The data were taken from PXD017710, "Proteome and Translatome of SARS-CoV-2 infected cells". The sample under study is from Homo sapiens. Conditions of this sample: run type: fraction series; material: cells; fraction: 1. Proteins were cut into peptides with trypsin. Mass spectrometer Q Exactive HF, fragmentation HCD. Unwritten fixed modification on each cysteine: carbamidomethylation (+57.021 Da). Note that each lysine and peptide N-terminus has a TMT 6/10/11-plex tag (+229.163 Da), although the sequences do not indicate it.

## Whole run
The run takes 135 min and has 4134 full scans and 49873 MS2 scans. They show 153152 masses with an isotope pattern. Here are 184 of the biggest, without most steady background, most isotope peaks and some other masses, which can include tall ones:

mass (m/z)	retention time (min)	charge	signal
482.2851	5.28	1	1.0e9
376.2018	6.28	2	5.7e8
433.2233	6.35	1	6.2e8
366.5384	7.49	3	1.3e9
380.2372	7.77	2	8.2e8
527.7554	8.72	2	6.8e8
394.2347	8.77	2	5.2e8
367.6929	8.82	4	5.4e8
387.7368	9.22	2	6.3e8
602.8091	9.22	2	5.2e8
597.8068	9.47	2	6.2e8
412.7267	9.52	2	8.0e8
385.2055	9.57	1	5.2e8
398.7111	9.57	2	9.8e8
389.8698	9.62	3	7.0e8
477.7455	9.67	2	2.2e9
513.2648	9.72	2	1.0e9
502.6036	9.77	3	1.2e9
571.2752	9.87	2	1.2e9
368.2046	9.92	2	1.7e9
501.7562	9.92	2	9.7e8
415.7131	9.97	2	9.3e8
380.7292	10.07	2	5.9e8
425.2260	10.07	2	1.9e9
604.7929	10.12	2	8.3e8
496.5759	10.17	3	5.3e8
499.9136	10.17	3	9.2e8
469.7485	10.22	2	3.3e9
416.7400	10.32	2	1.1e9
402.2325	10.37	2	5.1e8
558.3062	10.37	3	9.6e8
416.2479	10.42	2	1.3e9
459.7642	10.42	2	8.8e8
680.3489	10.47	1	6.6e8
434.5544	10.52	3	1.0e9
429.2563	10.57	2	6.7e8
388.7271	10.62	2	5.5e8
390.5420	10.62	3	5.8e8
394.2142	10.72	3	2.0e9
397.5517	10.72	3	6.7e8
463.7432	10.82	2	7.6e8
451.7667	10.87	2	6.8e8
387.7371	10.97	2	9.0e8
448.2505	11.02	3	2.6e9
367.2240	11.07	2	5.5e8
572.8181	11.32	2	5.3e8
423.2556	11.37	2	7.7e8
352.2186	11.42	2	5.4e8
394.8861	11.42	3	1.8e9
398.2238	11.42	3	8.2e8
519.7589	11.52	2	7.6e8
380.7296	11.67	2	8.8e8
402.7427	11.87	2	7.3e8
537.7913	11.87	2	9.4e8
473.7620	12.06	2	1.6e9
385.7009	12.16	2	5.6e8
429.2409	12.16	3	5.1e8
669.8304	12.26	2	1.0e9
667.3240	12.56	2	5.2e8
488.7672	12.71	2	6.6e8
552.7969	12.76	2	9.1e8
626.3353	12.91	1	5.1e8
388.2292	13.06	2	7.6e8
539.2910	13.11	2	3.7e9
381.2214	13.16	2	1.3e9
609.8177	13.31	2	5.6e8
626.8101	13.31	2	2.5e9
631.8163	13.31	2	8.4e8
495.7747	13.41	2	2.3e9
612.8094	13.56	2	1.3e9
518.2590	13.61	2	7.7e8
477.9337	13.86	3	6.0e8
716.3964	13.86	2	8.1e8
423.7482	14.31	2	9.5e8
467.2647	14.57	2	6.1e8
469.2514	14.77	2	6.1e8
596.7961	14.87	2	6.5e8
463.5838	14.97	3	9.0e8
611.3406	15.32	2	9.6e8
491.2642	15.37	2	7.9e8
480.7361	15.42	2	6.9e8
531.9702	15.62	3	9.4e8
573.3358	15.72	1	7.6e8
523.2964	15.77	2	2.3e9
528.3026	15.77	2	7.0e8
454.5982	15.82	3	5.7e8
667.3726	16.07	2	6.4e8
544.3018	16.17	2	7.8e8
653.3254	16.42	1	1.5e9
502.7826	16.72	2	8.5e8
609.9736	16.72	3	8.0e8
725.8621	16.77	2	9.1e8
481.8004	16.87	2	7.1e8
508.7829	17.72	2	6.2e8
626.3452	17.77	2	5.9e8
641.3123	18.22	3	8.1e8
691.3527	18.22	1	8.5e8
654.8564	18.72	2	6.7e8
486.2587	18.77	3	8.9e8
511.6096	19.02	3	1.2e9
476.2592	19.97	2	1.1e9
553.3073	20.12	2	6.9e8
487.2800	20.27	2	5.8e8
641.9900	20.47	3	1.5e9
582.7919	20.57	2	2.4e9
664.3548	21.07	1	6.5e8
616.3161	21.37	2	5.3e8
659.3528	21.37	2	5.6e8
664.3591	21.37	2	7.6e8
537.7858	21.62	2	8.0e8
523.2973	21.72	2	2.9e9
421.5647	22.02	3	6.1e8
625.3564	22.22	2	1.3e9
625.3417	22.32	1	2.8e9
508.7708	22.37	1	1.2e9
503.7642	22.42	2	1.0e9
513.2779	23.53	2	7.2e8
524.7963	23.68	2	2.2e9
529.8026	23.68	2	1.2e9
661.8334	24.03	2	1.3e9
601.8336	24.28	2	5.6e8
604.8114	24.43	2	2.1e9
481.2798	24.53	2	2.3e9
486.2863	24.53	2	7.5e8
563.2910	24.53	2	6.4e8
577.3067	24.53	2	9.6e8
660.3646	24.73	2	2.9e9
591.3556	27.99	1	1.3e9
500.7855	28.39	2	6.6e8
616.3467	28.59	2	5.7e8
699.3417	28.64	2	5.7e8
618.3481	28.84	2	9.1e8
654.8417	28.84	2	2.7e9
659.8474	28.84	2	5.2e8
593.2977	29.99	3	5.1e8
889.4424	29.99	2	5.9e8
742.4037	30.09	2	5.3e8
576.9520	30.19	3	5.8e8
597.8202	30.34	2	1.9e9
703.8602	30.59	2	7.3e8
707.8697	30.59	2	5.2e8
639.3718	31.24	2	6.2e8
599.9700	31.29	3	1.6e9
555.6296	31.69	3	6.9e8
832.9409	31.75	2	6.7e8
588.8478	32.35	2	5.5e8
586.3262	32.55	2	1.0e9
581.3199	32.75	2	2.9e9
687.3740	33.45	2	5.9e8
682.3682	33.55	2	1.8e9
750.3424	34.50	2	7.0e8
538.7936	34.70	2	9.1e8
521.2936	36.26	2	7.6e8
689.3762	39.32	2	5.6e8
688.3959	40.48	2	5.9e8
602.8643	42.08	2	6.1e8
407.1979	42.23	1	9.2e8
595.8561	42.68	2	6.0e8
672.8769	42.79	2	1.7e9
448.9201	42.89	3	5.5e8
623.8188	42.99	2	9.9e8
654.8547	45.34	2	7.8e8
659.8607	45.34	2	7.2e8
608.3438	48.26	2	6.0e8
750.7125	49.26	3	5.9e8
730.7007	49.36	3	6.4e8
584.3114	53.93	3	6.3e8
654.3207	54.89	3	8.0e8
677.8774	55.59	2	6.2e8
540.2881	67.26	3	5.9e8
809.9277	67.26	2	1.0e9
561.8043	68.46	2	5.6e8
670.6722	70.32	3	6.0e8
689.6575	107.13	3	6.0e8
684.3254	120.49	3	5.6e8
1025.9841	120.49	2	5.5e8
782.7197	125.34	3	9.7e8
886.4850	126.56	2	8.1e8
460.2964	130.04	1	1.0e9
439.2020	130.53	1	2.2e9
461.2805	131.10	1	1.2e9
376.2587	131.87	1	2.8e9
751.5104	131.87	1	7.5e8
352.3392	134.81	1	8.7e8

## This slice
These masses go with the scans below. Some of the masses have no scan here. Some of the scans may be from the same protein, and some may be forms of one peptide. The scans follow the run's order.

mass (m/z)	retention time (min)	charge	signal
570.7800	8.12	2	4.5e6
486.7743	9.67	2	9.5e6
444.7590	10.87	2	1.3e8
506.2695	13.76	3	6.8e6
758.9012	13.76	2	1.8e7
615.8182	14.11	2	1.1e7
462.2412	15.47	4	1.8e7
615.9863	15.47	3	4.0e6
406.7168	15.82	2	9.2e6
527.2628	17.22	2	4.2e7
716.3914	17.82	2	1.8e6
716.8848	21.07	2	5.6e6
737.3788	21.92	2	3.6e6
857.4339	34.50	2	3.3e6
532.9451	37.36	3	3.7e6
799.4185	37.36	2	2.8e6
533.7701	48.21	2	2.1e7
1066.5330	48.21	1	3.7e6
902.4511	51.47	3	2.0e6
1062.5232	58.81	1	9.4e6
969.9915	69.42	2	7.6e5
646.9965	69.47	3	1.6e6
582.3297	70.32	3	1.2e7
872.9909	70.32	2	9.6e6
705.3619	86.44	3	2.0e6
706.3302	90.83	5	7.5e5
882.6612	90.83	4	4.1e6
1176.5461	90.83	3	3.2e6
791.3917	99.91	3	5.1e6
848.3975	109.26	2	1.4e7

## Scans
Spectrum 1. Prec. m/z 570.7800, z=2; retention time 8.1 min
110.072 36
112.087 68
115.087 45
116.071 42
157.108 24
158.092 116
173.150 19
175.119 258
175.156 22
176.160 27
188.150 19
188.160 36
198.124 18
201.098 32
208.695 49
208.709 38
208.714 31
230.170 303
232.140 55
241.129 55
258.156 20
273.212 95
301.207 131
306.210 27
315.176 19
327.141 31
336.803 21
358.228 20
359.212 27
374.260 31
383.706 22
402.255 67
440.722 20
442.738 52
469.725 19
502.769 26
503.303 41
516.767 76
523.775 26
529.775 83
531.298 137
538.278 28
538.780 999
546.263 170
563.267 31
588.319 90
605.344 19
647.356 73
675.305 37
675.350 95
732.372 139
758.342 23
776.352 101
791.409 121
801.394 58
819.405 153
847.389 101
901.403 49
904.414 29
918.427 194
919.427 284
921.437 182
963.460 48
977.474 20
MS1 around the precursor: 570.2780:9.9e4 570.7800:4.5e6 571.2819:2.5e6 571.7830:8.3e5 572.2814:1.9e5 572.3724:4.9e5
Peak assignments:
m/z 175.119: y1 +R
m/z 301.207: b1 +A
m/z 402.255: b2 +T
m/z 531.298: b3 +E
m/z 588.319: b4 +G
m/z 675.350: b5 +S
m/z 732.372: b6 +G
m/z 819.405: b7 +S
m/z 157.108: y1-H2O
m/z 158.092: y1-NH3
m/z 258.156: y2-CH4SO
m/z 546.263: y6-CH4SO
m/z 675.305: y7-CH4SO
m/z 776.352: y8-CH4SO
m/z 801.394: b7-H2O
m/z 273.212: a1
m/z 374.260: a2
m/z 503.303: a3
m/z 647.356: a5
m/z 791.409: a7
m/z 538.780: precursor-CH4SO++
m/z 112.087: imm. R-NH3
m/z 230.170: tag ion
ID: ATEGSGSM(ox)R
Chance of being right: 0.99
Close rivals: n/a
From: E3 UFM1-protein ligase 1 (UFL1, O94874)

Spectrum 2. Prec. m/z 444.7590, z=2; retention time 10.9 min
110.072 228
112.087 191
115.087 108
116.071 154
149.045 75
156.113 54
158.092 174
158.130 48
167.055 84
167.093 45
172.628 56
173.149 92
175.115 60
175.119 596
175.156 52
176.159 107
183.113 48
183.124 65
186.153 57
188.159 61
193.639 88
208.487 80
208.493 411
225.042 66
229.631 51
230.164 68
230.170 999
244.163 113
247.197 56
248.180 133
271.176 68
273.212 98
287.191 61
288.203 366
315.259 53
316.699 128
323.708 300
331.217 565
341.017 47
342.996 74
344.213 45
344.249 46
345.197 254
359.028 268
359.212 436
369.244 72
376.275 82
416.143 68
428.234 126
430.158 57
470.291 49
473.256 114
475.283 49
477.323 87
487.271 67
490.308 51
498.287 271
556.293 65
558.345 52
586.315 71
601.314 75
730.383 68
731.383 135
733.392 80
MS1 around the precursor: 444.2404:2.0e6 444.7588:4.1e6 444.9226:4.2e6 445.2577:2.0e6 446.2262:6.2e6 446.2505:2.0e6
Peak assignments:
m/z 175.119: y1 +R
m/z 288.203: y2 +L
m/z 359.212: b1 +E
m/z 487.271: b3 +GA
m/z 601.314: b5 +GG
m/z 158.092: y1-NH3
m/z 271.176: y2-NH3
m/z 331.217: a1
m/z 112.087: imm. R-NH3
m/z 230.170: tag ion
ID: EGAGGLR
Chance of being right: 0.30
Close rivals: n/a
From: Regulator of nonsense transcripts 3A (UPF3A, Q9H1J1), if the peptide is right

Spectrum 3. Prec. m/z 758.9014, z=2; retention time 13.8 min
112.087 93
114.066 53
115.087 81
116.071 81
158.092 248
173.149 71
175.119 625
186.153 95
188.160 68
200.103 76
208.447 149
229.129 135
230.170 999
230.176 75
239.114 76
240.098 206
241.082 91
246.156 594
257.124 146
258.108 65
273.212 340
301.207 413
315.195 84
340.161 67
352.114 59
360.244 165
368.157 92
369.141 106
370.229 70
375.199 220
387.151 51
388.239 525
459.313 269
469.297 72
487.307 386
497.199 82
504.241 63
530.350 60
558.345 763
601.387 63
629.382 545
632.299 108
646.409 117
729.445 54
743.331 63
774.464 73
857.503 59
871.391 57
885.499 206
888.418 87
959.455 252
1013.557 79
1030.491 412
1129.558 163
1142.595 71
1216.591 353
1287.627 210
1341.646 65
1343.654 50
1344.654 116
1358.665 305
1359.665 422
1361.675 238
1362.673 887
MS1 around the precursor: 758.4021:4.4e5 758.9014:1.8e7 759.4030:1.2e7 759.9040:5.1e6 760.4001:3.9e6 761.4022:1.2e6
Peak assignments:
m/z 175.119: y1 +R
m/z 246.156: y2 +A
m/z 375.199: y3 +E
m/z 504.241: y4 +E
m/z 632.299: y5 +Q
m/z 888.418: y7 +QQ
m/z 959.455: y8 +A
m/z 1030.491: y9 +A
m/z 1129.558: y10 +V
m/z 1216.591: y11 +S
m/z 301.207: b1 +A
m/z 388.239: b2 +S
m/z 487.307: b3 +V
m/z 558.345: b4 +A
m/z 629.382: b5 +A
m/z 885.499: b7 +QQ
m/z 1013.557: b8 +Q
m/z 1142.595: b9 +E
m/z 158.092: y1-NH3
m/z 229.129: y2-NH3
m/z 743.331: y6-NH3
m/z 871.391: y7-NH3
m/z 370.229: b2-H2O
m/z 469.297: b3-H2O
m/z 273.212: a1
m/z 360.244: a2
m/z 459.313: a3
m/z 530.350: a4
m/z 601.387: a5
m/z 857.503: a7
m/z 200.103: internal AQ
m/z 240.098: internal QE-H2O
m/z 257.124: internal QQ
m/z 258.108: internal QE
m/z 369.141: internal QEE-H2O
m/z 387.151: internal QEE
m/z 112.087: imm. R-NH3
m/z 230.170: tag ion
ID: ASVAAQQQEEAR
Chance of being right: 0.99
Close rivals: n/a
From: E3 ubiquitin-protein ligase ZNF598 (ZNF598, Q86UK7)

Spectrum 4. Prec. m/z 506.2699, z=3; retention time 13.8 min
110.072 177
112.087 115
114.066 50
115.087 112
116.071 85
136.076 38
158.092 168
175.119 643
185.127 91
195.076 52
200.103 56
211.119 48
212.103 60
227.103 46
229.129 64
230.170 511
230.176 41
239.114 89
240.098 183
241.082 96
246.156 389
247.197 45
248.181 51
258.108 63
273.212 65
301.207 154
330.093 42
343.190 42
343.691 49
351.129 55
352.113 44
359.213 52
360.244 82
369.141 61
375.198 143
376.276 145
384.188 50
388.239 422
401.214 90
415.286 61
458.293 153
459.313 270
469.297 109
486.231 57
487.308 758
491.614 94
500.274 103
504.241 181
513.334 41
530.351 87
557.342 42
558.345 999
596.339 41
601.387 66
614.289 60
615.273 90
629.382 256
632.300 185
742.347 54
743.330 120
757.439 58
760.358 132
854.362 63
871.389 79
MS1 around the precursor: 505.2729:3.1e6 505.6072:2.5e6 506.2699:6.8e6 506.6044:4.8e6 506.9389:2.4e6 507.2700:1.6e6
Same neutral mass as scan 3, at another charge and at about the same time. Shared peaks include that scan's b3, b4, b5, y1, y2, y3, y4 and y5.
Peak assignments:
m/z 175.119: y1 +R
m/z 246.156: y2 +A
m/z 375.198: y3 +E
m/z 504.241: y4 +E
m/z 632.300: y5 +Q
m/z 760.358: y6 +Q
m/z 301.207: b1 +A
m/z 388.239: b2 +S
m/z 487.308: b3 +V
m/z 558.345: b4 +A
m/z 629.382: b5 +A
m/z 757.439: b6 +Q
m/z 158.092: y1-NH3
m/z 229.129: y2-NH3
m/z 486.231: y4-H2O
m/z 614.289: y5-H2O
m/z 615.273: y5-NH3
m/z 742.347: y6-H2O
m/z 743.330: y6-NH3
m/z 871.389: y7-NH3
m/z 469.297: b3-H2O
m/z 273.212: a1
m/z 360.244: a2
m/z 459.313: a3
m/z 530.351: a4
m/z 601.387: a5
m/z 200.103: internal AQ
m/z 240.098: internal QE-H2O
m/z 258.108: internal QE
m/z 112.087: imm. R-NH3
m/z 230.170: tag ion
ID: ASVAAQQQEEAR
Chance of being right: 0.99
Close rivals: n/a
From: E3 ubiquitin-protein ligase ZNF598 (ZNF598, Q86UK7)

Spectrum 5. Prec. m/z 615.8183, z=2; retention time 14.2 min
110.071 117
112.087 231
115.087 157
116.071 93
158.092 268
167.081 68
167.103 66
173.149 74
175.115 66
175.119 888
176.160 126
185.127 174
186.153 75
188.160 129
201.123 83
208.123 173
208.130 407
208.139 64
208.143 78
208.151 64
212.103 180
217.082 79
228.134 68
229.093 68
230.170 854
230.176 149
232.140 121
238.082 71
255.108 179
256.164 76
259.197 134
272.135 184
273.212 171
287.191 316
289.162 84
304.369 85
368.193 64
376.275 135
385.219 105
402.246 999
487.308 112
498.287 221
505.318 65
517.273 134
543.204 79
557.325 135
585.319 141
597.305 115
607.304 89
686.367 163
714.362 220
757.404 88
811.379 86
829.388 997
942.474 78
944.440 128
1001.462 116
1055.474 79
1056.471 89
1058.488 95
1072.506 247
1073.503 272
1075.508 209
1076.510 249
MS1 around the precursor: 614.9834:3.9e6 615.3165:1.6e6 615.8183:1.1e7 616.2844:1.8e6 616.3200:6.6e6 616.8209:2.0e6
Peak assignments:
m/z 175.119: y1 +R
m/z 289.162: y2 +N
m/z 402.246: y3 +L
m/z 517.273: y4 +D
m/z 944.440: y8
m/z 287.191: b1 +G
m/z 498.287: b3 +PN
m/z 585.319: b4 +S
m/z 714.362: b5 +E
m/z 829.388: b6 +D
m/z 942.474: b7 +L
m/z 158.092: y1-NH3
m/z 272.135: y2-NH3
m/z 385.219: y3-NH3
m/z 811.379: b6-H2O
m/z 259.197: a1
m/z 557.325: a4
m/z 686.367: a5
m/z 607.304: precursor-NH3++
m/z 212.103: internal PN
m/z 217.082: internal SE
m/z 228.134: internal LN
m/z 543.204: internal PNSED
m/z 112.087: imm. R-NH3
m/z 230.170: tag ion
ID: GPNSEDLNR
Chance of being right: 0.99
Close rivals: n/a
From: Trafficking protein particle complex subunit 10 (TRAPPC10, P48553)

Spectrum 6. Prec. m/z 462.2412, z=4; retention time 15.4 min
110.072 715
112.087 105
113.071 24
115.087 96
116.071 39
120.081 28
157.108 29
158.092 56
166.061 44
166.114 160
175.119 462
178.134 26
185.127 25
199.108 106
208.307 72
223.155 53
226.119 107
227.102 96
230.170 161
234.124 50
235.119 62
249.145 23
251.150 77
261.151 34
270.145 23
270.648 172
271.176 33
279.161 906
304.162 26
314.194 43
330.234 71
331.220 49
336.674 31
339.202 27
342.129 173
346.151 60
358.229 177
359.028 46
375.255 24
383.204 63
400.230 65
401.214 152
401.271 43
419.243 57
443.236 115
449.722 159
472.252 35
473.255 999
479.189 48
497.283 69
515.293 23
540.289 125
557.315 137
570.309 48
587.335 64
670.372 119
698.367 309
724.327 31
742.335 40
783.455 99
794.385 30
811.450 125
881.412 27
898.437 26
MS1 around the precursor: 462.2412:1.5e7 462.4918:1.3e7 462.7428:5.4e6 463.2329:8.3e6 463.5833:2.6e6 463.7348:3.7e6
Peak assignments:
m/z 175.119: y1 +R
m/z 331.220: y2 +R
m/z 166.114: y2++
m/z 557.315: y4 +PE
m/z 279.161: y4++
m/z 336.674: y5++ +D
m/z 898.437: y7 +PE
m/z 449.722: y7++
m/z 358.229: b1 +Q
m/z 473.255: b2 +D
m/z 570.309: b3 +P
m/z 698.367: b4 +Q
m/z 811.450: b5 +L
m/z 157.108: y1-H2O
m/z 158.092: y1-NH3
m/z 314.194: y2-NH3
m/z 443.236: y3-NH3
m/z 540.289: y4-NH3
m/z 270.648: y4-NH3++
m/z 881.412: y7-NH3
m/z 330.234: a1
m/z 670.372: a4
m/z 783.455: a5
m/z 199.108: internal PE-CO
m/z 223.155: internal LH-CO
m/z 226.119: internal PQ
m/z 227.102: internal PE
m/z 235.119: internal HP
m/z 251.150: internal LH
m/z 339.202: internal PQL
m/z 342.129: internal PED
m/z 383.204: internal PER
m/z 479.189: internal HPED
m/z 724.327: internal PEDPER
m/z 110.072: imm. H
m/z 112.087: imm. R-NH3
m/z 230.170: tag ion
ID: QDPQLHPEDPERR
Chance of being right: 0.99
Close rivals: n/a
From: Large ribosomal subunit protein bL28m (MRPL28, Q13084)

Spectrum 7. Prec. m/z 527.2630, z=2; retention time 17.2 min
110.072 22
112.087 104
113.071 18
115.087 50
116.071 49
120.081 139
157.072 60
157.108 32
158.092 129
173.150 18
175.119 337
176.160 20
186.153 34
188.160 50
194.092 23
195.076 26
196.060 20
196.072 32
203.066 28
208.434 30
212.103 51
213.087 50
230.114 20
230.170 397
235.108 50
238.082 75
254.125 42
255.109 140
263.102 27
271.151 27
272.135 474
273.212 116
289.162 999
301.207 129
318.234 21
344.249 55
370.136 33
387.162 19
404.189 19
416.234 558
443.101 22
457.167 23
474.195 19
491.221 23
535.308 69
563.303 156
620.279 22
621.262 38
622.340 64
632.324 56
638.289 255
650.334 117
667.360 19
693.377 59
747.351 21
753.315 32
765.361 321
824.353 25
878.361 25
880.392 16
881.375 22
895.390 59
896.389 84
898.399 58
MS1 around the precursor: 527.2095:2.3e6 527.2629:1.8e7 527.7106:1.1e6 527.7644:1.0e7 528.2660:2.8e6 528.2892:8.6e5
Peak assignments:
m/z 175.119: y1 +R
m/z 289.162: y2 +N
m/z 404.189: y3 +D
m/z 491.221: y4 +S
m/z 638.289: y5 +F
m/z 753.315: y6 +D
m/z 301.207: b1 +A
m/z 416.234: b2 +D
m/z 563.303: b3 +F
m/z 650.334: b4 +S
m/z 765.361: b5 +D
m/z 157.108: y1-H2O
m/z 158.092: y1-NH3
m/z 271.151: y2-H2O
m/z 272.135: y2-NH3
m/z 387.162: y3-NH3
m/z 474.195: y4-NH3
m/z 620.279: y5-H2O
m/z 621.262: y5-NH3
m/z 632.324: b4-H2O
m/z 747.351: b5-H2O
m/z 273.212: a1
m/z 535.308: a3
m/z 622.340: a4
m/z 203.066: internal SD
m/z 235.108: internal FS
m/z 263.102: internal DF
m/z 112.087: imm. R-NH3
m/z 120.081: imm. F
m/z 230.170: tag ion
ID: ADFSDNR
Chance of being right: 0.99
Close rivals: n/a
From: Beta-glucuronidase (GUSB, P08236)

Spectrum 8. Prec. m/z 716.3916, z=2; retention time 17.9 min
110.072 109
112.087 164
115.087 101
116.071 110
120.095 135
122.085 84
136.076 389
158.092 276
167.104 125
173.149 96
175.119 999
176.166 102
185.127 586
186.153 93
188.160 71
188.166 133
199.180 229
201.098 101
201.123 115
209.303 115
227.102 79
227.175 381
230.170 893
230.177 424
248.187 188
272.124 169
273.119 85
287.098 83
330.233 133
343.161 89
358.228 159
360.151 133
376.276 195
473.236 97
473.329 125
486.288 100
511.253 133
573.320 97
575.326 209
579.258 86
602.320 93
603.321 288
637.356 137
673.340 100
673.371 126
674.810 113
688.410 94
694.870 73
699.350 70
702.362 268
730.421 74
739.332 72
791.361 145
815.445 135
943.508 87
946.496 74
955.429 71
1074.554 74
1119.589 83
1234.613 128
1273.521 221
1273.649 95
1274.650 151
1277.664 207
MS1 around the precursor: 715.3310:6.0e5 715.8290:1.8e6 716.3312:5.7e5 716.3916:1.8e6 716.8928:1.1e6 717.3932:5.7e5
Peak assignments:
m/z 175.119: y1 +R
m/z 730.421: y6
m/z 946.496: y8 +SE
m/z 1074.554: y9 +Q
m/z 358.228: b1 +Q
m/z 486.288: b2 +Q
m/z 573.320: b3 +S
m/z 702.362: b4 +E
m/z 815.445: b5 +L
m/z 943.508: b6 +Q
m/z 158.092: y1-NH3
m/z 330.233: a1
m/z 112.087: imm. R-NH3
m/z 230.170: tag ion
ID: QQSELQSQVR
Chance of being right: 0.99
Close rivals: n/a
From: LIM and SH3 domain protein 1 (LASP1, Q14847)

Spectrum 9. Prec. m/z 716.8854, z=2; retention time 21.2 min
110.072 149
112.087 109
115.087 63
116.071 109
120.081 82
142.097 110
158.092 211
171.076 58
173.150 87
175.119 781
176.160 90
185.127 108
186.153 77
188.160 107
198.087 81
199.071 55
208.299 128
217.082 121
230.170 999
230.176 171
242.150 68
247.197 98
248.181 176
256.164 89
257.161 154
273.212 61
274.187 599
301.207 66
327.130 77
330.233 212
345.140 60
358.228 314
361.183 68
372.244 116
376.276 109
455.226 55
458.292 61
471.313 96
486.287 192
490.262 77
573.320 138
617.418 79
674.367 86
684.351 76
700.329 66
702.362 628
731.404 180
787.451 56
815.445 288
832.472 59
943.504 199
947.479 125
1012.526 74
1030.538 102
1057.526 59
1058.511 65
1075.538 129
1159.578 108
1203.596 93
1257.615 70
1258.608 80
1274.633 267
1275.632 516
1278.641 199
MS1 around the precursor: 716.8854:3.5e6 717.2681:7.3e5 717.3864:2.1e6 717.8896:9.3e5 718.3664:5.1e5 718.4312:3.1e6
Against scan 8, this peptide measures about 0.99 Da heavier. The peaks in common include that scan's b1, b2, b3, b4, b5, b6 and y1. Moved by the same mass: that scan's y6 to 731.404, y8 to 947.479, y9 to 1075.538.
Peak assignments:
m/z 175.119: y1 +R
m/z 274.187: y2 +V
m/z 490.262: y4 +SQ(deam)
m/z 731.404: y6 +LQ
m/z 947.479: y8 +SE
m/z 1075.538: y9 +Q
m/z 358.228: b1 +Q
m/z 486.287: b2 +Q
m/z 573.320: b3 +S
m/z 702.362: b4 +E
m/z 815.445: b5 +L
m/z 943.504: b6 +Q
m/z 1030.538: b7 +S
m/z 1159.578: b8 +Q(deam)
m/z 158.092: y1-NH3
m/z 257.161: y2-NH3
m/z 1057.526: y9-H2O
m/z 1058.511: y9-NH3
m/z 684.351: b4-H2O
m/z 1012.526: b7-H2O
m/z 330.233: a1
m/z 458.292: a2
m/z 674.367: a4
m/z 787.451: a5
m/z 199.071: internal SE-H2O
m/z 217.082: internal SE
m/z 242.150: internal LQ
m/z 327.130: internal QSE-H2O
m/z 345.140: internal QSE
m/z 112.087: imm. R-NH3
m/z 230.170: tag ion
ID: QQSELQSQ(deam)VR
Chance of being right: 0.99
Close rivals: n/a
From: LIM and SH3 domain protein 1 (LASP1, Q14847)

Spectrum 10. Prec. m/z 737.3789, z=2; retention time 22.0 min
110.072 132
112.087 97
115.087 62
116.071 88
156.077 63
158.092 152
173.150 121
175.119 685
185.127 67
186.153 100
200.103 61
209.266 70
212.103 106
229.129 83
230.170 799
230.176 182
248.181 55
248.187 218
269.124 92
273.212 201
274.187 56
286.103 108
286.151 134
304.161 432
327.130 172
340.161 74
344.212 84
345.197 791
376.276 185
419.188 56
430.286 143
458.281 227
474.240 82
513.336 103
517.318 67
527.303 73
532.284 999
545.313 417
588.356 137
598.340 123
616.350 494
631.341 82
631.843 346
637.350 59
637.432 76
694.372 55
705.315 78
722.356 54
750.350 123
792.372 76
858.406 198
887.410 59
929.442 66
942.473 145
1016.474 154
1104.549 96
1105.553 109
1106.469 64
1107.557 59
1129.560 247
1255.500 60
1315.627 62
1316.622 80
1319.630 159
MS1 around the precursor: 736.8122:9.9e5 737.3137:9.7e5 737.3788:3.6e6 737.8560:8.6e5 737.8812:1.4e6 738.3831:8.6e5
Peak assignments:
m/z 175.119: y1 +R
m/z 532.284: y5
m/z 858.406: y8 +PND
m/z 929.442: y9 +A
m/z 1016.474: y10 +S
m/z 1129.560: y11 +I
m/z 345.197: b1 +D
m/z 458.281: b2 +I
m/z 545.313: b3 +S
m/z 616.350: b4 +A
m/z 942.473: b7 +PND
m/z 158.092: y1-NH3
m/z 286.151: y2-NH3
m/z 527.303: b3-H2O
m/z 598.340: b4-H2O
m/z 430.286: a2
m/z 517.318: a3
m/z 588.356: a4
m/z 200.103: internal AQ
m/z 212.103: internal PN
m/z 327.130: internal PND
m/z 112.087: imm. R-NH3
m/z 230.170: tag ion
ID: DISAPNDGTAQR
Chance of being right: 0.99
Close rivals: n/a
From: Tyrosyl-DNA phosphodiesterase 1 (TDP1, Q9NUW8)

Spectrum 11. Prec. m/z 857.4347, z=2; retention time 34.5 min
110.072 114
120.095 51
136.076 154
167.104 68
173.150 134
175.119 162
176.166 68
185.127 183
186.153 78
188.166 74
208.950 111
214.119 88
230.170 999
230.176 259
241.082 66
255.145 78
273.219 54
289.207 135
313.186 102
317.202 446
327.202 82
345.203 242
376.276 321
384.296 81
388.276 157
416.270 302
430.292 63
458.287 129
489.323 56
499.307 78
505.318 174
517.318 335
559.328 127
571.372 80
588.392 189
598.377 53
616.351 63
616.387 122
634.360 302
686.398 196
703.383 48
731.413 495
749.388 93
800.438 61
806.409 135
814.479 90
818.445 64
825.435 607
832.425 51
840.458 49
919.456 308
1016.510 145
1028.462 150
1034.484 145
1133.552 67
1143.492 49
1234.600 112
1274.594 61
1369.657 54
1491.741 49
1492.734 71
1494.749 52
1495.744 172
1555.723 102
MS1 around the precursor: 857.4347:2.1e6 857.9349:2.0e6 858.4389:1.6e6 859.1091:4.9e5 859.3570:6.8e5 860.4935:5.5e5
Peak assignments:
m/z 376.276: y1 +K
m/z 505.318: y2 +E
m/z 634.360: y3 +E
m/z 749.388: y4 +D
m/z 317.202: b1 +S
m/z 416.270: b2 +V
m/z 517.318: b3 +T
m/z 616.387: b4 +V
m/z 731.413: b5 +D
m/z 818.445: b6 +S
m/z 616.351: y3-H2O
m/z 832.425: y5-CH4SO
m/z 919.456: y6-CH4SO
m/z 1034.484: y7-CH4SO
m/z 1133.552: y8-CH4SO
m/z 1234.600: y9-CH4SO
m/z 499.307: b3-H2O
m/z 598.377: b4-H2O
m/z 800.438: b6-H2O
m/z 1016.510: b8-CH4SO
m/z 1274.594: b10-CH4SO
m/z 289.207: a1
m/z 388.276: a2
m/z 489.323: a3
m/z 588.392: a4
m/z 825.435: precursor-CH4SO++
m/z 230.170: tag ion
ID: SVTVDSM(ox)DEEK
Chance of being right: 0.99
Close rivals: n/a
From: Transcription initiation factor IIE subunit beta (GTF2E2, P29084)

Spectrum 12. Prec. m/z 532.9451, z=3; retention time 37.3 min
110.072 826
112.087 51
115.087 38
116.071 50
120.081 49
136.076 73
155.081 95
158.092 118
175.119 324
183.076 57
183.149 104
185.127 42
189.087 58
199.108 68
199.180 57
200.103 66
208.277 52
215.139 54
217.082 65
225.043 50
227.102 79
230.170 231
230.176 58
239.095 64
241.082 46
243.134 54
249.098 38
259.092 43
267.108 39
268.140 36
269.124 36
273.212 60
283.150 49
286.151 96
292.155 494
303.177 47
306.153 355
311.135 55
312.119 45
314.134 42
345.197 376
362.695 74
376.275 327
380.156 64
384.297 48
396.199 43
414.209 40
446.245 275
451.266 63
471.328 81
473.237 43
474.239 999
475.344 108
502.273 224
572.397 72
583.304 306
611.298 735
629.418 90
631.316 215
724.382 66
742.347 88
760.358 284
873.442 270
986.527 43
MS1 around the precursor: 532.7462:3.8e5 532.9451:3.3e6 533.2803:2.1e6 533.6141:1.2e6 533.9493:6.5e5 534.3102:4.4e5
Peak assignments:
m/z 175.119: y1 +R
m/z 303.177: y2 +Q
m/z 502.273: y4 +AQ
m/z 631.316: y5 +E
m/z 760.358: y6 +E
m/z 873.442: y7 +L
m/z 986.527: y8 +L
m/z 345.197: b1 +D
m/z 474.239: b2 +E
m/z 611.298: b3 +H
m/z 306.153: b3++
m/z 724.382: b4 +L
m/z 362.695: b4++
m/z 158.092: y1-NH3
m/z 286.151: y2-NH3
m/z 414.209: y3-NH3
m/z 742.347: y6-H2O
m/z 446.245: a2
m/z 583.304: a3
m/z 200.103: internal AQ
m/z 215.139: internal LE-CO
m/z 241.082: internal EE-H2O
m/z 243.134: internal LE
m/z 249.098: internal EH-H2O
m/z 259.092: internal EE
m/z 267.108: internal EH
m/z 110.072: imm. H
m/z 112.087: imm. R-NH3
m/z 230.170: tag ion
ID: DEHLLEEAQQR
Chance of being right: 0.99
Close rivals: n/a
From: Protein Shroom2 (SHROOM2, Q13796)

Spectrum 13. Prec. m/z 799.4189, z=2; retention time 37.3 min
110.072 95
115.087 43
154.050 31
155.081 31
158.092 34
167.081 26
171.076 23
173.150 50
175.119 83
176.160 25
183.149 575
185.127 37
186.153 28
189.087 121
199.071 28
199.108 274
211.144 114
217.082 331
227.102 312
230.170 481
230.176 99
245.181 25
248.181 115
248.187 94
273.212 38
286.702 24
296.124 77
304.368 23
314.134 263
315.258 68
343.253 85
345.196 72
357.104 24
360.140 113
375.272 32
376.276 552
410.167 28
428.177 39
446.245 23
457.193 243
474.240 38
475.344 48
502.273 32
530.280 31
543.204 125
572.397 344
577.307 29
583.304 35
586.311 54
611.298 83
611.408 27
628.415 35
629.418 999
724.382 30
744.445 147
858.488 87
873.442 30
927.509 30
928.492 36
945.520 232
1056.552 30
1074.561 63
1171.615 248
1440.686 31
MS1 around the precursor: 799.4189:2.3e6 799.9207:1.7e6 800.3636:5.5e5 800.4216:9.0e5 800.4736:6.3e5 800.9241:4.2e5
Peak assignments:
m/z 175.119: y1 +R
m/z 502.273: y4 +AQQ
m/z 873.442: y7 +LEE
m/z 345.196: b1 +D
m/z 474.240: b2 +E
m/z 611.298: b3 +H
m/z 724.382: b4 +L
m/z 158.092: y1-NH3
m/z 446.245: a2
m/z 583.304: a3
m/z 110.072: imm. H
m/z 230.170: tag ion
ID: DEHLLEEAQQR at M+1
Chance of being right: 0.50
Close rivals: n/a
From: Protein Shroom2 (SHROOM2, Q13796), if the peptide is right

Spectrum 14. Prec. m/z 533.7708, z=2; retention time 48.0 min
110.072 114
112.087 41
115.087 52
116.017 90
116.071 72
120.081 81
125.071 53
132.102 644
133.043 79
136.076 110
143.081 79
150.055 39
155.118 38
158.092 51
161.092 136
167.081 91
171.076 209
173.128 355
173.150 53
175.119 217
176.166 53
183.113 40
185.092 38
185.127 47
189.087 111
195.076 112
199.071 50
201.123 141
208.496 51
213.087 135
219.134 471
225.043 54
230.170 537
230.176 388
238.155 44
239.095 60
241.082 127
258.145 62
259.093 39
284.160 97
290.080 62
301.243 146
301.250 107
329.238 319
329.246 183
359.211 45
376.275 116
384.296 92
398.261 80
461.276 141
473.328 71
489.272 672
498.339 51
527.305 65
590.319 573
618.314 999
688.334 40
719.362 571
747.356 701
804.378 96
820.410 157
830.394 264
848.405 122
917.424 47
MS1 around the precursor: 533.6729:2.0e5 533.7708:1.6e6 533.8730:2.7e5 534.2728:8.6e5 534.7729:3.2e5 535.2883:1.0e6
Peak assignments:
m/z 132.102: y1 +L
m/z 219.134: y2 +S
m/z 329.238: b1 +V
m/z 489.272: b2 +C
m/z 618.314: b3 +E
m/z 747.356: b4 +E
m/z 848.405: b5 +T
m/z 201.123: y2-H2O
m/z 830.394: b5-H2O
m/z 917.424: b6-H2O
m/z 301.243: a1
m/z 461.276: a2
m/z 590.319: a3
m/z 719.362: a4
m/z 820.410: a5
m/z 161.092: internal TS-CO
m/z 171.076: internal TS-H2O
m/z 189.087: internal TS
m/z 241.082: internal EE-H2O
m/z 259.093: internal EE
m/z 290.080: internal CE
m/z 133.043: imm. C(cam)
m/z 230.170: tag ion
ID: VCEETSL
Chance of being right: 0.99
Close rivals: n/a
From: Ubiquitin thioesterase otulin (OTULIN, Q96BN8)

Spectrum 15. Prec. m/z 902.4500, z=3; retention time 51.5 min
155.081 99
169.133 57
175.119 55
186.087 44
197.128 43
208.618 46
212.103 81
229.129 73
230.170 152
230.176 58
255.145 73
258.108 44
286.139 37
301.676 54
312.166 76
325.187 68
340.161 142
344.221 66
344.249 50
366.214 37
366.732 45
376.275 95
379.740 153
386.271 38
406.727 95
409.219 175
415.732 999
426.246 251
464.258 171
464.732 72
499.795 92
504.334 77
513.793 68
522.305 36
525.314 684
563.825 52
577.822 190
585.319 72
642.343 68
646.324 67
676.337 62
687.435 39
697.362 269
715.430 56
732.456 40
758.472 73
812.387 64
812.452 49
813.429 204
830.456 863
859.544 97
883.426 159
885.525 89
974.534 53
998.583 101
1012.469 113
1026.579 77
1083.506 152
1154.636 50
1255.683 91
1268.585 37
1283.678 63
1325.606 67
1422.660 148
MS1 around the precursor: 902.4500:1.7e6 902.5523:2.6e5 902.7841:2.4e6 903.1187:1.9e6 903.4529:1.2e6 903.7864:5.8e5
Peak assignments:
m/z 175.119: y1 +R
m/z 426.246: y4 +PGP
m/z 525.314: y5 +V
m/z 697.362: y7 +GD
m/z 812.387: y8 +D
m/z 883.426: y9 +A
m/z 1012.469: y10 +E
m/z 1083.506: y11 +A
m/z 1268.585: y13 +GQ
m/z 1325.606: y14 +G
m/z 1422.660: y15 +P
m/z 386.271: b1 +R
m/z 301.676: b3++ +ES
m/z 715.430: b4 +L
m/z 830.456: b5 +D
m/z 415.732: b5++
m/z 464.258: b6++ +P
m/z 1026.579: b7 +V
m/z 513.793: b7++
m/z 1154.636: b8 +Q
m/z 577.822: b8++
m/z 1283.678: b9 +E
m/z 642.343: b9++
m/z 255.145: y2-NH3
m/z 312.166: y3-NH3
m/z 409.219: y4-NH3
m/z 585.319: b3-NH3
m/z 812.452: b5-H2O
m/z 813.429: b5-NH3
m/z 406.727: b5-H2O++
m/z 687.435: a4
m/z 998.583: a7
m/z 1255.683: a9
m/z 155.081: internal PG
m/z 169.133: internal PV-CO
m/z 186.087: internal GQ
m/z 197.128: internal PV
m/z 212.103: internal PGG
m/z 258.108: internal QE
m/z 325.187: internal PVQ
m/z 340.161: internal PGGQ
m/z 230.170: tag ion
ID: RESLDPVQEPGGQAEADGDVPGPR
Chance of being right: 0.99
Close rivals: n/a
From: Cell growth regulator with EF hand domain protein 1 (CGREF1, Q99674)

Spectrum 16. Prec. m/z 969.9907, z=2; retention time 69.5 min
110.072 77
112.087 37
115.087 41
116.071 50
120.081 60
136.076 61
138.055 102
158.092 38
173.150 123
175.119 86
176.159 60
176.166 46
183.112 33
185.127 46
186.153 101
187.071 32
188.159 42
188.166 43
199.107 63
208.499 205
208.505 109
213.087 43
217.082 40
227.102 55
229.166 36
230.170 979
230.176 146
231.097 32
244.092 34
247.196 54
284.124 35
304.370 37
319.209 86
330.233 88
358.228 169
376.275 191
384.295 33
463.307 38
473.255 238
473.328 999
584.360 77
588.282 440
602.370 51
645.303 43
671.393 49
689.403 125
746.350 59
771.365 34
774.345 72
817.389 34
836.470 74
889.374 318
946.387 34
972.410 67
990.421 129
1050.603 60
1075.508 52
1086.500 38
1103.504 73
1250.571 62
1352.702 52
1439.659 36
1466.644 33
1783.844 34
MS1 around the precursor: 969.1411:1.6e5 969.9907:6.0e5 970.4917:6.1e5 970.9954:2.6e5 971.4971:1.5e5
Peak assignments:
m/z 376.275: y1 +K
m/z 473.328: y2 +P
m/z 602.370: y3 +E
m/z 689.403: y4 +S
m/z 836.470: y5 +F
m/z 1050.603: y7 +TL
m/z 358.228: b1 +Q
m/z 473.255: b2 +D
m/z 588.282: b3 +D
m/z 645.303: b4 +G
m/z 774.345: b5 +E
m/z 889.374: b6 +D
m/z 990.421: b7 +T
m/z 1103.504: b8 +L
m/z 1250.571: b9 +F
m/z 1466.644: b11 +SE
m/z 584.360: y3-H2O
m/z 671.393: y4-H2O
m/z 972.410: b7-H2O
m/z 330.233: a1
m/z 746.350: a5
m/z 1075.508: a8
m/z 187.071: internal GE
m/z 199.107: internal EP-CO
m/z 217.082: internal DT
m/z 227.102: internal EP
m/z 120.081: imm. F
m/z 230.170: tag ion
ID: QDDGEDTLFSEPK
Chance of being right: 0.99
Close rivals: n/a
From: Uncharacterized protein C1orf198 (C1orf198, Q9H425)

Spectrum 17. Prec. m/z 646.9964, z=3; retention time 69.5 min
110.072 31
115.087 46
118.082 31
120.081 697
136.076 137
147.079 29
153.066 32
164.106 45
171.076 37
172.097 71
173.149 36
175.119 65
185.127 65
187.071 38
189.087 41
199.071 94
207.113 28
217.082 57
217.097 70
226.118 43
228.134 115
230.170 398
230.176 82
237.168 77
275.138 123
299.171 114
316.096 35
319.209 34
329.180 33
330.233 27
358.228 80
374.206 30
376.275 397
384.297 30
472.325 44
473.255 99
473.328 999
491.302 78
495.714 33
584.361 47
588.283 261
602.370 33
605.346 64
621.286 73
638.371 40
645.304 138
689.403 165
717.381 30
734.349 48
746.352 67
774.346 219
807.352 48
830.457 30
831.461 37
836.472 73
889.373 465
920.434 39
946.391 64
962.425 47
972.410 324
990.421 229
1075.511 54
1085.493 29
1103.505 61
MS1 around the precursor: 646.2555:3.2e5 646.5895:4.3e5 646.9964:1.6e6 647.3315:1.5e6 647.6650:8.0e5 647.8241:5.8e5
Same neutral mass as scan 16, at another charge and at about the same time. The peaks in common include that scan's b6, b7, b8, y1, y2, y3, y4 and y5.
Peak assignments:
m/z 376.275: y1 +K
m/z 473.328: y2 +P
m/z 237.168: y2++
m/z 602.370: y3 +E
m/z 689.403: y4 +S
m/z 836.472: y5 +F
m/z 358.228: b1 +Q
m/z 473.255: b2 +D
m/z 588.283: b3 +D
m/z 645.304: b4 +G
m/z 774.346: b5 +E
m/z 889.373: b6 +D
m/z 990.421: b7 +T
m/z 1103.505: b8 +L
m/z 584.361: y3-H2O
m/z 972.410: b7-H2O
m/z 1085.493: b8-H2O
m/z 330.233: a1
m/z 746.352: a5
m/z 962.425: a7
m/z 1075.511: a8
m/z 187.071: internal GE
m/z 189.087: internal DT-CO
m/z 199.071: internal DT-H2O
m/z 217.082: internal DT
m/z 120.081: imm. F
m/z 230.170: tag ion
ID: QDDGEDTLFSEPK
Chance of being right: 0.99
Close rivals: n/a
From: Uncharacterized protein C1orf198 (C1orf198, Q9H425)

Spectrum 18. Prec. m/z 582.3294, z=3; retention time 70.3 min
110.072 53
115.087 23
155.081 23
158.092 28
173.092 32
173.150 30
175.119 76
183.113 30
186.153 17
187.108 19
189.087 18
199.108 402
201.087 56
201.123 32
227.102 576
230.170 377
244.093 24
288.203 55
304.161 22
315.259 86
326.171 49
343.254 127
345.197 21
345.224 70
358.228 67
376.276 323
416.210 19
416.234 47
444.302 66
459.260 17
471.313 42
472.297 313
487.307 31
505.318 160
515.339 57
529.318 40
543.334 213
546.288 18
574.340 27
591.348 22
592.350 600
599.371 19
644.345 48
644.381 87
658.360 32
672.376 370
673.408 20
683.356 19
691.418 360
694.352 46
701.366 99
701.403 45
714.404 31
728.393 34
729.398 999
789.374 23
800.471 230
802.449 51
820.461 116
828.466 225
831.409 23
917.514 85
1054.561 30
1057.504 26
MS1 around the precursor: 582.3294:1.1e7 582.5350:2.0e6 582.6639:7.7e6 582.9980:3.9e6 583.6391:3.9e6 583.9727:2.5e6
Peak assignments:
m/z 376.276: y1 +K
m/z 505.318: y2 +E
m/z 592.350: y3 +S
m/z 691.418: y4 +V
m/z 820.461: y5 +E
m/z 917.514: y6 +P
m/z 459.260: y6++
m/z 343.254: b1 +L
m/z 472.297: b2 +E
m/z 543.334: b3 +A
m/z 672.376: b4 +E
m/z 729.398: b5 +G
m/z 828.466: b6 +V
m/z 1054.561: b8 +PE
m/z 487.307: y2-H2O
m/z 574.340: y3-H2O
m/z 673.408: y4-H2O
m/z 802.449: y5-H2O
m/z 315.259: a1
m/z 444.302: a2
m/z 515.339: a3
m/z 644.381: a4
m/z 701.403: a5
m/z 800.471: a6
m/z 173.092: internal EA-CO
m/z 187.108: internal VS
m/z 199.108: internal PE-CO
m/z 201.087: internal EA
m/z 227.102: internal PE
m/z 326.171: internal VPE
m/z 230.170: tag ion
ID: LEAEGVPEVSEK
Chance of being right: 0.99
Close rivals: n/a
From: Glutaredoxin-3 (GLRX3, O76003)

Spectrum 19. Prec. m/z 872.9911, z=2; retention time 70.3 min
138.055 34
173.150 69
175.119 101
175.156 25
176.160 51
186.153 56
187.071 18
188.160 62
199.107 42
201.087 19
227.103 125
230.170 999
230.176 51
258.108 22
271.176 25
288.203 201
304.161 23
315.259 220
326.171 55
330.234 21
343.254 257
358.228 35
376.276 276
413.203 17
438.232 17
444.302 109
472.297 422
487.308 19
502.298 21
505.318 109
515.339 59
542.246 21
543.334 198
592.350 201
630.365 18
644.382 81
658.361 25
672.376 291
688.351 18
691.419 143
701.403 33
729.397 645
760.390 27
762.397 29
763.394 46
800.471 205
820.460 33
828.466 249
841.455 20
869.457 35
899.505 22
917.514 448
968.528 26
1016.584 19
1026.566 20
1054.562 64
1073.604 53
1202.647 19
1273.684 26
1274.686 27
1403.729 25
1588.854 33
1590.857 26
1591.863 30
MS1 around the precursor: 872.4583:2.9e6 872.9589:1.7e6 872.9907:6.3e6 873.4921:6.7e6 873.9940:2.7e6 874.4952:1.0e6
The same neutral mass as scan 18, at another charge and at about the same time. Shared peaks include that scan's b6, b8, y1, y2, y3, y4, y5 and y6.
Peak assignments:
m/z 376.276: y1 +K
m/z 505.318: y2 +E
m/z 592.350: y3 +S
m/z 691.419: y4 +V
m/z 820.460: y5 +E
m/z 917.514: y6 +P
m/z 1016.584: y7 +V
m/z 1073.604: y8 +G
m/z 1202.647: y9 +E
m/z 1273.684: y10 +A
m/z 343.254: b1 +L
m/z 472.297: b2 +E
m/z 543.334: b3 +A
m/z 672.376: b4 +E
m/z 729.397: b5 +G
m/z 828.466: b6 +V
m/z 1054.562: b8 +PE
m/z 487.308: y2-H2O
m/z 899.505: y6-H2O
m/z 315.259: a1
m/z 444.302: a2
m/z 515.339: a3
m/z 644.382: a4
m/z 701.403: a5
m/z 800.471: a6
m/z 1026.566: a8
m/z 187.071: internal EG
m/z 199.107: internal PE-CO
m/z 201.087: internal EA
m/z 227.103: internal PE
m/z 258.108: internal AEG
m/z 326.171: internal VPE
m/z 413.203: internal PEVS
m/z 542.246: internal PEVSE
m/z 230.170: tag ion
m/z 1274.686: y10 M+1
ID: LEAEGVPEVSEK
Chance of being right: 0.99
Close rivals: n/a
From: Glutaredoxin-3 (GLRX3, O76003)

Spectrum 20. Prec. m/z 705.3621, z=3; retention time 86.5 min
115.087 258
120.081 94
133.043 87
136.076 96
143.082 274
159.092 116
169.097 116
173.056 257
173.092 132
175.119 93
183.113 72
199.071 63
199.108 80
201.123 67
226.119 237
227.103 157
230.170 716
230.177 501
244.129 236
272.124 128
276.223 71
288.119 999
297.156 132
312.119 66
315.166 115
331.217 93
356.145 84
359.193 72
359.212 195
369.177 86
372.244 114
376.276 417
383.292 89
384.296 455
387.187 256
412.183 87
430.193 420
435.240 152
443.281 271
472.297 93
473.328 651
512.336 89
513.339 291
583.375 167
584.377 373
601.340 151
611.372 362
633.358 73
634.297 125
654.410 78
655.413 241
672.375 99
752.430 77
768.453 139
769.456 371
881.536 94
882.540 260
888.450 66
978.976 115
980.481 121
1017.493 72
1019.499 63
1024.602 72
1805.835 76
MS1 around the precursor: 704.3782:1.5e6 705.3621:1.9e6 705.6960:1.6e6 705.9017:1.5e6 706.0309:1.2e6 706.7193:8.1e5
Peak assignments:
m/z 376.276: y1 +K
m/z 473.328: y2 +P
m/z 633.358: y3 +C
m/z 359.212: b1 +E
m/z 472.297: b2 +L
m/z 601.340: b3 +E
m/z 672.375: b4 +A
m/z 888.450: b6 +SE
m/z 1017.493: b7 +E
m/z 331.217: a1
m/z 133.043: imm. C(cam)
m/z 230.170: tag ion
ID: ELEASEELDTICPK with a sodium ion in place of a proton (+21.982 Da); the site is not settled
Chance of being right: 0.90
Close rivals: n/a
From: Glutaredoxin-3 (GLRX3, O76003)

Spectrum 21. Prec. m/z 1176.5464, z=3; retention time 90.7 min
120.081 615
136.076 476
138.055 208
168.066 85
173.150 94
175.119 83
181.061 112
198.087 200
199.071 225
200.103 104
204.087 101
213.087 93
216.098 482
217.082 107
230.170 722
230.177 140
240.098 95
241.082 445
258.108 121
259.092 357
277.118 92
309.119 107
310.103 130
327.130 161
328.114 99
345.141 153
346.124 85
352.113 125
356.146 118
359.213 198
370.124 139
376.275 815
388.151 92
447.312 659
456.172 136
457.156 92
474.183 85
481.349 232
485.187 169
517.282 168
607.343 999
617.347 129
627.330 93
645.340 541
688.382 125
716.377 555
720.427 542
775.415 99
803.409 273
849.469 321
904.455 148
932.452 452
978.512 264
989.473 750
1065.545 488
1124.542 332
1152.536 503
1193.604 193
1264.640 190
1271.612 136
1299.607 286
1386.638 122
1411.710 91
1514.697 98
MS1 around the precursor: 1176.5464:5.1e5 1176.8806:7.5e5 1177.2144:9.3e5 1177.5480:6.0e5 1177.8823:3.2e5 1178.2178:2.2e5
Peak assignments:
m/z 376.275: y1 +K
m/z 447.312: y2 +A
m/z 607.343: y3 +C
m/z 720.427: y4 +L
m/z 849.469: y5 +E
m/z 978.512: y6 +E
m/z 1065.545: y7 +S
m/z 1193.604: y8 +Q
m/z 1264.640: y9 +A
m/z 1411.710: y10 +F
m/z 359.213: b1 +E
m/z 517.282: b3 +GT
m/z 645.340: b4 +Q
m/z 716.377: b5 +A
m/z 803.409: b6 +S
m/z 932.452: b7 +E
m/z 989.473: b8 +G
m/z 1152.536: b9 +Y
m/z 1299.607: b10 +F
m/z 1386.638: b11 +S
m/z 1514.697: b12 +Q
m/z 627.330: b4-H2O
m/z 617.347: a4
m/z 688.382: a5
m/z 775.415: a6
m/z 904.455: a7
m/z 1124.542: a9
m/z 1271.612: a10
m/z 198.087: internal SQ-H2O
m/z 199.071: internal SE-H2O
m/z 200.103: internal QA
m/z 216.098: internal SQ
m/z 217.082: internal SE
m/z 240.098: internal QE-H2O
m/z 241.082: internal EE-H2O
m/z 258.108: internal QE
m/z 259.092: internal EE
m/z 277.118: internal EF
m/z 327.130: internal SQE-H2O
m/z 328.114: internal SEE-H2O
m/z 345.141: internal SQE
m/z 346.124: internal SEE
m/z 474.183: internal SQEE
m/z 120.081: imm. F
m/z 136.076: imm. Y
m/z 230.170: tag ion
ID: EGTQASEGYFSQSQEEEFAQSEELCAK
Chance of being right: 0.99
Close rivals: n/a
From: Drebrin (DBN1, Q16643)

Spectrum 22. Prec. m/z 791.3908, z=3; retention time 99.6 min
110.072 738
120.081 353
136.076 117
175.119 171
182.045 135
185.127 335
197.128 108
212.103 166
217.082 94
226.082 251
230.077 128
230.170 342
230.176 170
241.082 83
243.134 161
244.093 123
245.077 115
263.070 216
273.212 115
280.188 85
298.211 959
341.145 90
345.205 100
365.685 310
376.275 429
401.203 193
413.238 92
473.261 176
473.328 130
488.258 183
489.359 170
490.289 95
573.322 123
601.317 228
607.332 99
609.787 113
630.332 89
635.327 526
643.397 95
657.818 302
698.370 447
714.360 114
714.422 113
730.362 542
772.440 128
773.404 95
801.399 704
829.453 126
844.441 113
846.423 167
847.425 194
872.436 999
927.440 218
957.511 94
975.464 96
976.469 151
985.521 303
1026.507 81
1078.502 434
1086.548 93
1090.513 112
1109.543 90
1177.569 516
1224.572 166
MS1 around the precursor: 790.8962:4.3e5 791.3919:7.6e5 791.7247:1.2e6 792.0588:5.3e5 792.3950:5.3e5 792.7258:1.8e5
Peak assignments:
m/z 573.322: b3 +NTQ
m/z 1078.502: b7
m/z 1177.569: b8 +V
m/z 657.818: b9++ +H
m/z 714.360: b10++ +I
m/z 243.134: y2-H2O
m/z 927.440: y8-H2O
m/z 110.072: imm. H
m/z 120.081: imm. F
m/z 230.170: tag ion
ID: NTQNDFEVHIVQVENDEI
Chance of being right: 0.90
Close rivals: n/a
From: Cell growth regulator with EF hand domain protein 1 (CGREF1, Q99674)

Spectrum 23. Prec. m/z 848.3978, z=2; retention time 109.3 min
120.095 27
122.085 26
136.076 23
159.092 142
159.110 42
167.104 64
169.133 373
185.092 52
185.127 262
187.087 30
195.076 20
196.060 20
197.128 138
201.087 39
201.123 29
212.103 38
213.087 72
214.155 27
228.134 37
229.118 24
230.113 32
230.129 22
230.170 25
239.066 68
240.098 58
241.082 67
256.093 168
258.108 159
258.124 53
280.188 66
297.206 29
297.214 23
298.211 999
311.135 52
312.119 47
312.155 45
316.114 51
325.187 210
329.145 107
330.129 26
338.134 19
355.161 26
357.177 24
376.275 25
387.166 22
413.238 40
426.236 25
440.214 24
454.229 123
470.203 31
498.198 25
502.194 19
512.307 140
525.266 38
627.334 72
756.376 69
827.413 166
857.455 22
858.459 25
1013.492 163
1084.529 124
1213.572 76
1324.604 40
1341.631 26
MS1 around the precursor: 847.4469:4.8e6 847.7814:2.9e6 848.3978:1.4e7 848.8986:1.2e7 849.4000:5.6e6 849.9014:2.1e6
Peak assignments: no assignments
ID: no confident match

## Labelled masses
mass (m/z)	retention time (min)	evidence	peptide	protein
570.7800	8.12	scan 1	ATEGSGSM(ox)R	UFL1
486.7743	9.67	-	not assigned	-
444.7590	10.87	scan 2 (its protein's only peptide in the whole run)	EGAGGLR (only a guess)	UPF3A, if the peptide is right (rests on one peptide)
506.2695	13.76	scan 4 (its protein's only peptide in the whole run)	ASVAAQQQEEAR	ZNF598 (rests on one peptide)
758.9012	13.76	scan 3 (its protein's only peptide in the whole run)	ASVAAQQQEEAR	ZNF598 (rests on one peptide)
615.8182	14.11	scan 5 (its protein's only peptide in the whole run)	GPNSEDLNR	TRAPPC10 (rests on one peptide)
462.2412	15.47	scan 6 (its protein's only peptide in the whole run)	QDPQLHPEDPERR	MRPL28 (rests on one peptide)
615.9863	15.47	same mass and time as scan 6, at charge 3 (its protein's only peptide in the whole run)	QDPQLHPEDPERR	MRPL28 (rests on one peptide)
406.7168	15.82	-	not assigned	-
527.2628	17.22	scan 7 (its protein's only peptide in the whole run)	ADFSDNR	GUSB (rests on one peptide)
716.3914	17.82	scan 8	QQSELQSQVR	LASP1
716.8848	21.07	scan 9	QQSELQSQ(deam)VR	LASP1
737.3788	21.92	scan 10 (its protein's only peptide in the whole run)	DISAPNDGTAQR	TDP1 (rests on one peptide)
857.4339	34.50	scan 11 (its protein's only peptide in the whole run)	SVTVDSM(ox)DEEK	GTF2E2 (rests on one peptide)
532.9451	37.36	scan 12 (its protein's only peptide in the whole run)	DEHLLEEAQQR	SHROOM2 (rests on one peptide)
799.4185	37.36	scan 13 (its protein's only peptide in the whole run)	DEHLLEEAQQR at M+1 (uncertain)	SHROOM2, if the peptide is right (rests on one peptide)
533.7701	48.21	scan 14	VCEETSL	OTULIN
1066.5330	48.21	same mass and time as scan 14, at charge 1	VCEETSL	OTULIN
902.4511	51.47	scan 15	RESLDPVQEPGGQAEADGDVPGPR	CGREF1
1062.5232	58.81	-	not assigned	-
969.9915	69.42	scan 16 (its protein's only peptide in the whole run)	QDDGEDTLFSEPK	C1orf198 (rests on one peptide)
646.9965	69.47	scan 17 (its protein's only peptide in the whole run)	QDDGEDTLFSEPK	C1orf198 (rests on one peptide)
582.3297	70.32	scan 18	LEAEGVPEVSEK	GLRX3
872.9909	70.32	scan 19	LEAEGVPEVSEK	GLRX3
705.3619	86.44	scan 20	ELEASEELDTICPK with a sodium ion in place of a proton (+21.982 Da); the site is not settled	GLRX3
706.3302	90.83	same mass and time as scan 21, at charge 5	EGTQASEGYFSQSQEEEFAQSEELCAK	DBN1
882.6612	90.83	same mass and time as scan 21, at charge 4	EGTQASEGYFSQSQEEEFAQSEELCAK	DBN1
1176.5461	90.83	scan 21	EGTQASEGYFSQSQEEEFAQSEELCAK	DBN1
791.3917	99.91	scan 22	NTQNDFEVHIVQVENDEI	CGREF1
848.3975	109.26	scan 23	not assigned	-

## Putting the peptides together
- Scans 15 and 22: 2 peptides of Cell growth regulator with EF hand domain protein 1 (CGREF1, Q99674). These scans cover residues 199-222 and 301-318 of its 318 residues.
- Scans 18, 19 and 20: 2 peptides of Glutaredoxin-3 (GLRX3, O76003). These scans cover residues 68-79 and 218-231 of its 335 residues.